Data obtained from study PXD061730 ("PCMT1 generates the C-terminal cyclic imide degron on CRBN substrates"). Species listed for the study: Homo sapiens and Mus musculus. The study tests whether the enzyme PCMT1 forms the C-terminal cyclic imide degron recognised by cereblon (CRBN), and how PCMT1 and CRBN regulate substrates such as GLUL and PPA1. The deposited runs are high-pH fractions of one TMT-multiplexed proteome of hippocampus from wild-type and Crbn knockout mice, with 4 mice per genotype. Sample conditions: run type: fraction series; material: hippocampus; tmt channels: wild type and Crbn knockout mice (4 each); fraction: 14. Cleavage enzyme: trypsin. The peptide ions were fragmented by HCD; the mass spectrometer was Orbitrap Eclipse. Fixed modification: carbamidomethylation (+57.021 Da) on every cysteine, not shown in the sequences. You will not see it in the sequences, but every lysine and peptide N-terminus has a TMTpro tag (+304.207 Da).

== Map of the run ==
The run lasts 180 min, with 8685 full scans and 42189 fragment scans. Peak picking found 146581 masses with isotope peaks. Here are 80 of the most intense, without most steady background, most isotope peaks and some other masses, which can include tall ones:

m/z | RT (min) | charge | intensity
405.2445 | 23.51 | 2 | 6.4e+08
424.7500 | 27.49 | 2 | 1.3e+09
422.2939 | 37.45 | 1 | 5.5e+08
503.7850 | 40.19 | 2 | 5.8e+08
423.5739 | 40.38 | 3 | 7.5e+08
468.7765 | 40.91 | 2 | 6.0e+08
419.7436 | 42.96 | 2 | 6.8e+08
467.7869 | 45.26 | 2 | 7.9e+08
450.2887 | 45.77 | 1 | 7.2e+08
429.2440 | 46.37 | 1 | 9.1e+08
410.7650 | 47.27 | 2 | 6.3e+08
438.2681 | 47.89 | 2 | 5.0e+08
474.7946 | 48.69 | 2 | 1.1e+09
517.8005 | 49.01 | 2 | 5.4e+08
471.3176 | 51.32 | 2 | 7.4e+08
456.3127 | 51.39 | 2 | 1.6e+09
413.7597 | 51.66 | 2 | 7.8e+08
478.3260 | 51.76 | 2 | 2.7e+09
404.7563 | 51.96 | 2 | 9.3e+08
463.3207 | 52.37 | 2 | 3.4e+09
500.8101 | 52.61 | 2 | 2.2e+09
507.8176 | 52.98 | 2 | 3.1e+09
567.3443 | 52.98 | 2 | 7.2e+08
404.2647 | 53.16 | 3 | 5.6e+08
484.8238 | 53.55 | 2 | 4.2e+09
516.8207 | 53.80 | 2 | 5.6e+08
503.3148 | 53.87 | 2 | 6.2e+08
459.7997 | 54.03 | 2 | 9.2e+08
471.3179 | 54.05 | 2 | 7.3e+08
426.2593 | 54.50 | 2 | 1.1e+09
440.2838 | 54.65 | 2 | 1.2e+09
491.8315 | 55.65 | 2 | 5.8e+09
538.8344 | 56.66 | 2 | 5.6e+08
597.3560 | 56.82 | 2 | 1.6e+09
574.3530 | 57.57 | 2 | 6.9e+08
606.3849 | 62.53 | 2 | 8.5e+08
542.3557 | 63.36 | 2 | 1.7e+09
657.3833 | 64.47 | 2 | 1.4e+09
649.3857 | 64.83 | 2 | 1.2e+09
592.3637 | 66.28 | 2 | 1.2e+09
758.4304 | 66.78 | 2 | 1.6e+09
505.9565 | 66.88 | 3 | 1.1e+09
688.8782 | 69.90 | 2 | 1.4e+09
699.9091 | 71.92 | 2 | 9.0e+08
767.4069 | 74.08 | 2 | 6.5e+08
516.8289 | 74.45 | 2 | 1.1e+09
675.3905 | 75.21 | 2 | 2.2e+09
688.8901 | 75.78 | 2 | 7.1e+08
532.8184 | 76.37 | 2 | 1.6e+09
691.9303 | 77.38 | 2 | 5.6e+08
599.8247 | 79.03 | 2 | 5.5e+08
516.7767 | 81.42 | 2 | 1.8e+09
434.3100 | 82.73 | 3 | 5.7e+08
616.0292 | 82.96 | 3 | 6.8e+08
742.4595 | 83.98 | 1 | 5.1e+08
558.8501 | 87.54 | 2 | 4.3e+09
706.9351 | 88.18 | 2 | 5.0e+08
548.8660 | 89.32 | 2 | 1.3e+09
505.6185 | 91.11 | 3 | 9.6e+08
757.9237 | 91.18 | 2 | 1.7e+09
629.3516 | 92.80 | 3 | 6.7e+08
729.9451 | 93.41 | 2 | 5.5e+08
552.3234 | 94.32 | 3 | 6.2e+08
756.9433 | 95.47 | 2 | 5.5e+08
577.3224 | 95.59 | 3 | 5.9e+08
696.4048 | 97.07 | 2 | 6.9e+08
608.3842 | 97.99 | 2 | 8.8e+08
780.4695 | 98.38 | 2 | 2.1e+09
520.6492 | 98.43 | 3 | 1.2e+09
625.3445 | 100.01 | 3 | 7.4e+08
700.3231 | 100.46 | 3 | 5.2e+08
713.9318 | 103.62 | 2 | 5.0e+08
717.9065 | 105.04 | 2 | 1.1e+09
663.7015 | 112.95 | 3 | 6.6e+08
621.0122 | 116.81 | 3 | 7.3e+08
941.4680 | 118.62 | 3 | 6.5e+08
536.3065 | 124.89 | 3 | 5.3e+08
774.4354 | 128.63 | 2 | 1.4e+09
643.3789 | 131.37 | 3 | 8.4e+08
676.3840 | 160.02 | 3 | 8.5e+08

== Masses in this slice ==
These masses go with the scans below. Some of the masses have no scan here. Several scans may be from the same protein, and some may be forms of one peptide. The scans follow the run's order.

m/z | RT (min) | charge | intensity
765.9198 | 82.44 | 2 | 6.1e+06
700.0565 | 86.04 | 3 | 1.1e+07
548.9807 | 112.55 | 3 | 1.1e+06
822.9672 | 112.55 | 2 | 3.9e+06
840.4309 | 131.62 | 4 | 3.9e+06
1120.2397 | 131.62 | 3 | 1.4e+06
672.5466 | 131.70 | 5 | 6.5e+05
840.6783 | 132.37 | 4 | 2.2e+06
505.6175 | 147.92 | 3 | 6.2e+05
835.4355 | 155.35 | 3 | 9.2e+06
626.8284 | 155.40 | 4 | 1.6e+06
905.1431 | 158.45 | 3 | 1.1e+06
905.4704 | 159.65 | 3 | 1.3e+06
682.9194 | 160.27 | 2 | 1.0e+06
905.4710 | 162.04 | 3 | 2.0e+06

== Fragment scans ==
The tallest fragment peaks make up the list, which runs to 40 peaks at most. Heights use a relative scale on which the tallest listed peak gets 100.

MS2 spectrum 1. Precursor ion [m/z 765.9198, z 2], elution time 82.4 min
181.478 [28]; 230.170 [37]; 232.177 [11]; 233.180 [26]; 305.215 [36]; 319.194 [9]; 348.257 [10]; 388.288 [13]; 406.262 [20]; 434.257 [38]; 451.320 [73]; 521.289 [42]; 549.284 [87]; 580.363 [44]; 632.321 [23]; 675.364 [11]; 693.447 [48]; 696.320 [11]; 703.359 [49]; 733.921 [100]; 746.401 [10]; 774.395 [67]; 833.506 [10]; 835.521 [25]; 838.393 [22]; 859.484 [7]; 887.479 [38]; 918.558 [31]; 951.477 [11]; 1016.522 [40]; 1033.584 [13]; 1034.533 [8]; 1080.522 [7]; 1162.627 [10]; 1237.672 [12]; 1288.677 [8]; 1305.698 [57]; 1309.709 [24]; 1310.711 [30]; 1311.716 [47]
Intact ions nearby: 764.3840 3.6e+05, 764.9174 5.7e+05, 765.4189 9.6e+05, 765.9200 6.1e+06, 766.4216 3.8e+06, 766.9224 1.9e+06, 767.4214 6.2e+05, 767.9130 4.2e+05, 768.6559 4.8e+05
Sequence: EDM(ox)AALEK 0.99
From: Tubulin alpha-1B chain (Tuba1b, P05213) (or a close relative)
Annotation:
- 305.22: intact tag
- 406.26: a1
- 434.26: b1
- 451.32: y1
- 521.29: a2
- 549.28: b2
- 580.36: y2
- 632.32: b3-64
- 693.45: y3
- 696.32: b3
- 703.36: b4-64
- 733.92: precursor-64^2
- 774.40: b5-64
- 835.52: y5
- 838.39: b5
- 887.48: b6-64
- 918.56: y6-64
- 951.48: b6
- 1016.52: b7-64
- 1033.58: y7-64
- 1080.52: b7

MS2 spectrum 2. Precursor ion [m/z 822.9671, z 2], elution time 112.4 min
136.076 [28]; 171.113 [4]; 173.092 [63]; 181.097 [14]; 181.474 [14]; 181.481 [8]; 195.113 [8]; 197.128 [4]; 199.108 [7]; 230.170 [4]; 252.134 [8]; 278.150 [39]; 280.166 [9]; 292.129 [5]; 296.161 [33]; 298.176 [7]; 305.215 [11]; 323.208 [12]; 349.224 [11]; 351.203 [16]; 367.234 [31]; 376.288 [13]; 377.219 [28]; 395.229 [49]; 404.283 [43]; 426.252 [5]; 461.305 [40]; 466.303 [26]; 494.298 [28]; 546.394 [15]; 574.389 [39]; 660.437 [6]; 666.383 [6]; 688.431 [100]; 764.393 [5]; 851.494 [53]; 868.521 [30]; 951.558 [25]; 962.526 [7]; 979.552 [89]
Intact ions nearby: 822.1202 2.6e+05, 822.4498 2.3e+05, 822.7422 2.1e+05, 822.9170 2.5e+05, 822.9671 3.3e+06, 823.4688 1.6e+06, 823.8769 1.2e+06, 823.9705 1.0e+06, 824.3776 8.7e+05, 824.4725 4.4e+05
Sequence: VGINYQPPTVVPG 0.99
From: Tubulin alpha-1B chain (Tuba1b, P05213) (or a close relative)
Annotation:
- 136.08: immonium Y
- 171.11: int. GI
- 173.09: y2
- 181.10: int. PT-18
- 195.11: int. PP
- 197.13: int. VP
- 199.11: int. PT
- 278.15: int. PPT-18
- 280.17: int. PTV-18
- 292.13: int. YQ
- 296.16: int. PPT
- 298.18: int. PTV
- 305.22: intact tag
- 376.29: a1
- 395.23: int. PPTV
- 404.28: b1
- 461.31: b2
- 494.30: int. PPTVV
- 546.39: a3
- 574.39: b3
- 660.44: a4
- 666.38: y7
- 688.43: b4
- 851.49: b5
- 951.56: a6
- 962.53: b6-17
- 979.55: b6

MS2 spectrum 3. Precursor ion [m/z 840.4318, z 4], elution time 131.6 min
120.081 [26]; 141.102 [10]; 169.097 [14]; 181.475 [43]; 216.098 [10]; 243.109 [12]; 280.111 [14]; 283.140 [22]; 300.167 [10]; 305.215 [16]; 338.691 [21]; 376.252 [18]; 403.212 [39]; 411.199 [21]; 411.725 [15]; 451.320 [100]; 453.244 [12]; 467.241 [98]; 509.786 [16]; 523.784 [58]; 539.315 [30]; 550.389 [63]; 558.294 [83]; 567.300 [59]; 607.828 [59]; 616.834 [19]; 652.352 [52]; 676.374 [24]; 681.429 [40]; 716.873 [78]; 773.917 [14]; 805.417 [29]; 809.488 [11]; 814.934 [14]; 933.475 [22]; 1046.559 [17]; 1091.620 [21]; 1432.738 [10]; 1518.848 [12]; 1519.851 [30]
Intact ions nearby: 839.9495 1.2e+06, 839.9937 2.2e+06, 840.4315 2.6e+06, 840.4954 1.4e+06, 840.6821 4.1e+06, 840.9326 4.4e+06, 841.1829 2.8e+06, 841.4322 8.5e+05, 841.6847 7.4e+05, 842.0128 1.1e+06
Sequence: AYHEQLSVAEITNACFEPANQMVK 0.99
From: Tubulin alpha-1B chain (Tuba1b, P05213) (or a close relative)
Annotation:
- 120.08: immonium F
- 141.10: int. PA-28
- 169.10: int. PA
- 216.10: int. TN
- 243.11: int. NQ
- 283.14: int. PAN
- 305.22: intact tag
- 338.69: b3^2
- 376.25: b1
- 403.21: b4^2
- 411.20: int. PANQ
- 451.32: y1
- 467.24: b5^2
- 523.78: b6^2
- 539.32: b2
- 550.39: y2
- 558.29: b7-18^2
- 567.30: b7^2
- 607.83: b8-18^2
- 616.83: b8^2
- 652.35: b9^2
- 676.37: b3
- 681.43: y3
- 716.87: b10^2
- 805.42: b4
- 809.49: y4
- 814.93: b12-18^2
- 933.48: b5
- 1046.56: b6
- 1091.62: y7
- 1432.74: b10

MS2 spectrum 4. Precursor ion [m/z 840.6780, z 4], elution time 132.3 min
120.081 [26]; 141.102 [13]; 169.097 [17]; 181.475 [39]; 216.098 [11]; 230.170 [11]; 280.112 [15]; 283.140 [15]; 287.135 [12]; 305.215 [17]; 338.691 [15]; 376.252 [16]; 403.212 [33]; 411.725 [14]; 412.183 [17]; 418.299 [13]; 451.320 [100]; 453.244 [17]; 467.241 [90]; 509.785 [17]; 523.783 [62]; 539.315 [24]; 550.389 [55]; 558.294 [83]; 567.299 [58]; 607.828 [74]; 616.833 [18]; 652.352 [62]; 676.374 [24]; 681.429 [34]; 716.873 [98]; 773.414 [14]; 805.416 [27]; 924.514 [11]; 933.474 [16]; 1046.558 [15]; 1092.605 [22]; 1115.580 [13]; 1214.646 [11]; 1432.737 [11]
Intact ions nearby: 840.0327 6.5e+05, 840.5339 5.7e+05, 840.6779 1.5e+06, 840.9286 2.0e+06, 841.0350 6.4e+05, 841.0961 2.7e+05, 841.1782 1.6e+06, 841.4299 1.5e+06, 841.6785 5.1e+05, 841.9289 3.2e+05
Relative to scan 3, this peptide measures about 0.98 Da heavier. Recurring here: scan 3's b7^2, b8^2, b9^2, b10, b10^2, y1, y2 and y3. Moved by the same mass: scan 3's y7 to 1092.61.
Sequence: AYHEQLSVAEITNACFEPAN(deam)QMVK 0.65 or AYHEQLSVAEITNACFEPANQ(deam)MVK 0.30
From: Tubulin alpha-1B chain (Tuba1b, P05213) (or a close relative)
Annotation (first sequence):
- 120.08: immonium F
- 141.10: int. PA-28
- 169.10: int. PA
- 216.10: int. TN
- 287.14: int. TNA
- 305.22: intact tag
- 338.69: b3^2
- 376.25: b1
- 403.21: b4^2
- 412.18: int. PAN(deam)Q
- 451.32: y1
- 467.24: b5^2
- 523.78: b6^2
- 539.32: b2
- 550.39: y2
- 558.29: b7-18^2
- 567.30: b7^2
- 607.83: b8-18^2
- 616.83: b8^2
- 652.35: b9^2
- 676.37: b3
- 681.43: y3
- 716.87: b10^2
- 773.41: b11^2
- 805.42: b4
- 924.51: y5
- 933.47: b5
- 1046.56: b6
- 1092.61: y7
- 1115.58: b7-18
- 1214.65: b8-18
- 1432.74: b10

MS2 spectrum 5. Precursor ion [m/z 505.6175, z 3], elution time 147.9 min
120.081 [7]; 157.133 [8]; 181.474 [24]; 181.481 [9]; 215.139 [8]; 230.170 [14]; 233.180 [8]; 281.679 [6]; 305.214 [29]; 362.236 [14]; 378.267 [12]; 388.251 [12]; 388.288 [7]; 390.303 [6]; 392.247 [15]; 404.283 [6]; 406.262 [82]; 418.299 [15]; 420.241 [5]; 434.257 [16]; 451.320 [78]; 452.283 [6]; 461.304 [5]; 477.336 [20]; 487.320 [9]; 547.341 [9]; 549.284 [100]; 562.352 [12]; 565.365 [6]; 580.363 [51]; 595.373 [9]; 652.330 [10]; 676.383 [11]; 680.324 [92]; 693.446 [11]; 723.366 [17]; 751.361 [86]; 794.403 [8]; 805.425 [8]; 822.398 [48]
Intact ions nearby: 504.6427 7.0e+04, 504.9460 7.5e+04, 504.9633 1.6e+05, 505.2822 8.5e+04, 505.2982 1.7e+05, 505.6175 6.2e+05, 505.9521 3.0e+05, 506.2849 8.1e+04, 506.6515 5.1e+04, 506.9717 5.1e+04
Relative to scan 1, this peptide measures about 15.99 Da lighter. Recurring here: scan 1's b1, b2, y1, y2 and y3. Shifted by that mass: scan 1's b3 to 680.32, b5 to 822.40.
Sequence: EDMAALEK 0.99
From: Tubulin alpha-1B chain (Tuba1b, P05213) (or a close relative)
Annotation:
- 281.68: y2-18^2
- 305.21: intact tag
- 406.26: a1
- 434.26: b1
- 451.32: y1
- 549.28: b2
- 562.35: y2-18
- 580.36: y2
- 652.33: a3
- 680.32: b3
- 693.45: y3
- 723.37: a4
- 751.36: b4
- 794.40: a5
- 822.40: b5

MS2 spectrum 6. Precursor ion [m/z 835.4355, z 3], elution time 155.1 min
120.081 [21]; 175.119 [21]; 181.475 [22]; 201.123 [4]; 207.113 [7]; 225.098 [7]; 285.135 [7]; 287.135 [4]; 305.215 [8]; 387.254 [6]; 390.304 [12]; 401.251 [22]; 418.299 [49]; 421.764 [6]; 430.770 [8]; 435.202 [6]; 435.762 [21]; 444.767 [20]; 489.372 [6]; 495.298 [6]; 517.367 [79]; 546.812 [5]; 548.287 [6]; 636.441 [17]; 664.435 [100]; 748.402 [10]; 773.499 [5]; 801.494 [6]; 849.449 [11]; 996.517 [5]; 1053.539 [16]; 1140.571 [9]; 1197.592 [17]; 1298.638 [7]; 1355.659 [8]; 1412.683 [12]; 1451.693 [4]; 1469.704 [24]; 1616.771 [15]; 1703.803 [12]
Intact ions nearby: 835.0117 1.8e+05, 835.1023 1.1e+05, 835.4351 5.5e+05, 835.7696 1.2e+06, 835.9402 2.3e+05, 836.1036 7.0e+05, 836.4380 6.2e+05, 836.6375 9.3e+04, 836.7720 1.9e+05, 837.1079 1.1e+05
Sequence: LVFHSFGGGTGSGFTSLLMER 0.99
From: Tubulin alpha-1B chain (Tuba1b, P05213) (or a close relative)
Annotation:
- 120.08: immonium F
- 175.12: y1
- 201.12: int. SL
- 225.10: int. HS
- 285.14: int. FH
- 287.14: y2-17
- 305.22: intact tag
- 390.30: a1
- 401.25: b4^2
- 418.30: b1
- 435.20: y3
- 435.76: b5-18^2
- 444.77: b5^2
- 489.37: a2
- 517.37: b2
- 546.81: b7^2
- 548.29: y4
- 636.44: a3
- 664.44: b3
- 748.40: y6
- 773.50: a4
- 801.49: b4
- 849.45: y7
- 996.52: y8
- 1053.54: y9
- 1140.57: y10
- 1197.59: y11
- 1298.64: y12
- 1355.66: y13
- 1412.68: y14
- 1451.69: y15-18
- 1469.70: y15
- 1616.77: y16
- 1703.80: y17

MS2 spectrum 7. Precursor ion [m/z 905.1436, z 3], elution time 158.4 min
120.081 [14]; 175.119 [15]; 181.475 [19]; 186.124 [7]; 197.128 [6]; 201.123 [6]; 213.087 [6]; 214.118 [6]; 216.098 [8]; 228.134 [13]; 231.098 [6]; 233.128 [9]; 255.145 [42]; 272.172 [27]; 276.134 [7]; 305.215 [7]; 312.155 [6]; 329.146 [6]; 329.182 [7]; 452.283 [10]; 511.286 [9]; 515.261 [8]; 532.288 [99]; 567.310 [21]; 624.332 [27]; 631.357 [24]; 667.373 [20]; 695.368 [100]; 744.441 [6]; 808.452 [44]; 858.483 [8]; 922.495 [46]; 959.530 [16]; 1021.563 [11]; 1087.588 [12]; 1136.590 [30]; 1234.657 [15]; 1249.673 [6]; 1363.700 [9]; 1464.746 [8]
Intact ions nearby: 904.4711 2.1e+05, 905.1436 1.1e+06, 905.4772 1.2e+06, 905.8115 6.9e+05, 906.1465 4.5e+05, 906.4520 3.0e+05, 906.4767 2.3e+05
Sequence: FDGALNVDLTEFQTNLVPYPR 0.99
From: Tubulin alpha-1B chain (Tuba1b, P05213) (or a close relative)
Annotation:
- 120.08: immonium F
- 175.12: y1
- 186.12: int. NV-28
- 197.13: int. VP
- 213.09: int. TE-18
- 214.12: int. NV
- 216.10: int. TN
- 228.13: int. LN
- 231.10: int. TE
- 255.15: y2-17
- 272.17: y2
- 276.13: int. FQ
- 305.22: intact tag
- 329.15: int. NVD
- 329.18: int. TNL
- 452.28: b1
- 515.26: y4-17
- 532.29: y4
- 567.31: b2
- 624.33: b3
- 631.36: y5
- 667.37: a4
- 695.37: b4
- 744.44: y6
- 808.45: b5
- 858.48: y7
- 922.50: b6
- 959.53: y8
- 1021.56: b7
- 1087.59: y9
- 1136.59: b8
- 1234.66: y10
- 1249.67: b9
- 1363.70: y11
- 1464.75: y12

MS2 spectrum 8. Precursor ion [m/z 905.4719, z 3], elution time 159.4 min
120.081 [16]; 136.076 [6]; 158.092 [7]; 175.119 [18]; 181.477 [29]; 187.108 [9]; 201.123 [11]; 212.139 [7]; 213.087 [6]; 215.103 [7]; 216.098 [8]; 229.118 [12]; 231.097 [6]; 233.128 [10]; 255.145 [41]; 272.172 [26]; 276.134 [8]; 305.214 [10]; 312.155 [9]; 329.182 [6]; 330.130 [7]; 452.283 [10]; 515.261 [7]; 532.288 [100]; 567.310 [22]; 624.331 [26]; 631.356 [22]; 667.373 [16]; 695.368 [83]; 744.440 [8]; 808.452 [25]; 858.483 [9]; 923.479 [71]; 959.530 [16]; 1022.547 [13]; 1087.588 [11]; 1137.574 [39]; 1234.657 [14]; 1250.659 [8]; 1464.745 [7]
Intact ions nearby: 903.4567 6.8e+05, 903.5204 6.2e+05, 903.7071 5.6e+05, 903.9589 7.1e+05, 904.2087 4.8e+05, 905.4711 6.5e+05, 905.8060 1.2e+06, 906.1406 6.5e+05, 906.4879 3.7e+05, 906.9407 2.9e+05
Against scan 7, this peptide measures about 0.98 Da heavier. The peaks in common include that scan's y4, y5, y6, y7, y8, y9, y10 and y12. Shifted by that mass: that scan's b6 to 923.48, b7 to 1022.55, b8 to 1137.57, b9 to 1250.66.
Sequence: FDGALN(deam)VDLTEFQTNLVPYPR 0.99
From: Tubulin alpha-1B chain (Tuba1b, P05213) (or a close relative)
Annotation:
- 120.08: immonium F
- 136.08: immonium Y
- 158.09: y1-17
- 175.12: y1
- 187.11: int. N(deam)V-28
- 201.12: int. LN(deam)-28
- 213.09: int. TE-18
- 215.10: int. N(deam)V
- 216.10: int. TN
- 229.12: int. LN(deam)
- 231.10: int. TE
- 255.15: y2-17
- 272.17: y2
- 276.13: int. FQ
- 305.21: intact tag
- 329.18: int. TNL
- 330.13: int. N(deam)VD
- 452.28: b1
- 515.26: y4-17
- 532.29: y4
- 567.31: b2
- 624.33: b3
- 631.36: y5
- 667.37: a4
- 695.37: b4
- 744.44: y6
- 808.45: b5
- 858.48: y7
- 923.48: b6
- 959.53: y8
- 1022.55: b7
- 1087.59: y9
- 1137.57: b8
- 1234.66: y10
- 1250.66: b9
- 1464.75: y12

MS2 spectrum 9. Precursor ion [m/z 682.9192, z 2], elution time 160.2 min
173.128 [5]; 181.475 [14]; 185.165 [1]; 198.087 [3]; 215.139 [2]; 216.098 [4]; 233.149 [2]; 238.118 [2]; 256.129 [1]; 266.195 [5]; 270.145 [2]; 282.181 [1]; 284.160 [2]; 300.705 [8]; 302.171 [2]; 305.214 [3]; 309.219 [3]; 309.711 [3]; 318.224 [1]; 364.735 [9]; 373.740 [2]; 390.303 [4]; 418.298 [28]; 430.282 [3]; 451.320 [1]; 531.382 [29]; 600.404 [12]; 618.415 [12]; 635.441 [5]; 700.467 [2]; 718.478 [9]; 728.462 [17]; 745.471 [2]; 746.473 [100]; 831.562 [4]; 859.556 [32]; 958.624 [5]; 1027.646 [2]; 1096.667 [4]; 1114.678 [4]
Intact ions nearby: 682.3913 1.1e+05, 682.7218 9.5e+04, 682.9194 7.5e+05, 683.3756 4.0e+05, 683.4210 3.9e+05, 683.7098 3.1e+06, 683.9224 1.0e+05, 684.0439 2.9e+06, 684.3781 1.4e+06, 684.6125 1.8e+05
Sequence: LISQIVSSIT 0.99
From: Tubulin alpha-1B chain (Tuba1b, P05213) (or a close relative)
Annotation:
- 198.09: int. SQ-18
- 215.14: y2-18
- 216.10: int. SQ
- 233.15: y2
- 302.17: y3-18
- 305.21: intact tag
- 390.30: a1
- 418.30: b1
- 531.38: b2
- 600.40: b3-18
- 618.42: b3
- 718.48: a4
- 728.46: b4-18
- 746.47: b4
- 831.56: a5
- 859.56: b5
- 958.62: b6
- 1027.65: b7-18
- 1114.68: b8-18

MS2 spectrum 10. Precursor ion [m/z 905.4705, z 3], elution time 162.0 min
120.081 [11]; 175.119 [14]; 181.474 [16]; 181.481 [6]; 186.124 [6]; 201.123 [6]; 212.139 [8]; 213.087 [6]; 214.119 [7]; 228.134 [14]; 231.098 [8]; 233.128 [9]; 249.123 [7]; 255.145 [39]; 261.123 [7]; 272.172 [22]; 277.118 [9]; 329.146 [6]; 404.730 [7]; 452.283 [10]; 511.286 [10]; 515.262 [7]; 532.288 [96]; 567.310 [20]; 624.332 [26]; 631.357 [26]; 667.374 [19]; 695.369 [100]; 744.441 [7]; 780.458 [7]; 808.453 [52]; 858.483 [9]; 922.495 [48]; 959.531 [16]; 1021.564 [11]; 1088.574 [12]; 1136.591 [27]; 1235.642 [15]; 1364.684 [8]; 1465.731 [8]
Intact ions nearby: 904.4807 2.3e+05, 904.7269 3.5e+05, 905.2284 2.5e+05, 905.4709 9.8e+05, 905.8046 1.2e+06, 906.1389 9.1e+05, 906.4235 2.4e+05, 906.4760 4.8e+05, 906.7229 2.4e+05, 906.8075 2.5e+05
The same precursor as scan 8, but 3 min later. A modification may sit on another residue here, which would move the fragments between the two sites. Recurring here: scan 8's b5, y1, y2, y4, y5, y6, y7 and y8.
Sequence: FDGALNVDLTEFQ(deam)TNLVPYPR 0.99
From: Tubulin alpha-1B chain (Tuba1b, P05213) (or a close relative)
Annotation:
- 120.08: immonium F
- 175.12: y1
- 186.12: int. NV-28
- 213.09: int. TE-18
- 214.12: int. NV
- 228.13: int. LN
- 231.10: int. TE
- 233.13: int. PY-28
- 249.12: int. EF-28
- 255.15: y2-17
- 261.12: int. PY
- 272.17: y2
- 277.12: int. EF
- 329.15: int. NVD
- 452.28: b1
- 515.26: y4-17
- 532.29: y4
- 567.31: b2
- 624.33: b3
- 631.36: y5
- 667.37: a4
- 695.37: b4
- 744.44: y6
- 780.46: a5
- 808.45: b5
- 858.48: y7
- 922.50: b6
- 959.53: y8
- 1021.56: b7
- 1088.57: y9
- 1136.59: b8
- 1235.64: y10
- 1364.68: y11
- 1465.73: y12

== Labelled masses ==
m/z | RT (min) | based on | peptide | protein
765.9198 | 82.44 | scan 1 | EDM(ox)AALEK | Tuba1b (or a close relative)
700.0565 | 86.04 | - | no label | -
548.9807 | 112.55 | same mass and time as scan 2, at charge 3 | VGINYQPPTVVPG | Tuba1b (or a close relative)
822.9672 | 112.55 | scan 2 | VGINYQPPTVVPG | Tuba1b (or a close relative)
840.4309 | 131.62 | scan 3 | AYHEQLSVAEITNACFEPANQMVK | Tuba1b (or a close relative)
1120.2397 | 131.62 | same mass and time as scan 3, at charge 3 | AYHEQLSVAEITNACFEPANQMVK | Tuba1b (or a close relative)
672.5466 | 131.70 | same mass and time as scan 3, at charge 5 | AYHEQLSVAEITNACFEPANQMVK | Tuba1b (or a close relative)
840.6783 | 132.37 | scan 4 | AYHEQLSVAEITNACFEPAN(deam)QMVK (site uncertain) | Tuba1b (or a close relative)
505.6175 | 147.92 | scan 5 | EDMAALEK | Tuba1b (or a close relative)
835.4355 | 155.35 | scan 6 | LVFHSFGGGTGSGFTSLLMER | Tuba1b (or a close relative)
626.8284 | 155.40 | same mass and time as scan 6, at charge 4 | LVFHSFGGGTGSGFTSLLMER | Tuba1b (or a close relative)
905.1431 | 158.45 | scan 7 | FDGALNVDLTEFQTNLVPYPR | Tuba1b (or a close relative)
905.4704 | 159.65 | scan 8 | FDGALN(deam)VDLTEFQTNLVPYPR | Tuba1b (or a close relative)
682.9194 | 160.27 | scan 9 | LISQIVSSIT | Tuba1b (or a close relative)
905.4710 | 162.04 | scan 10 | FDGALNVDLTEFQ(deam)TNLVPYPR | Tuba1b (or a close relative)

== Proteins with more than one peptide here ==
- Scans 1, 2, 3, 4, 5, 6, 7, 8, 9 and 10: 6 peptides of Tubulin alpha-1B chain (Tuba1b, P05213). These scans cover residues 136-156, 230-239, 244-264, 281-304, 353-365 and 423-430 of its 451 residues. Each could also come from a close relative.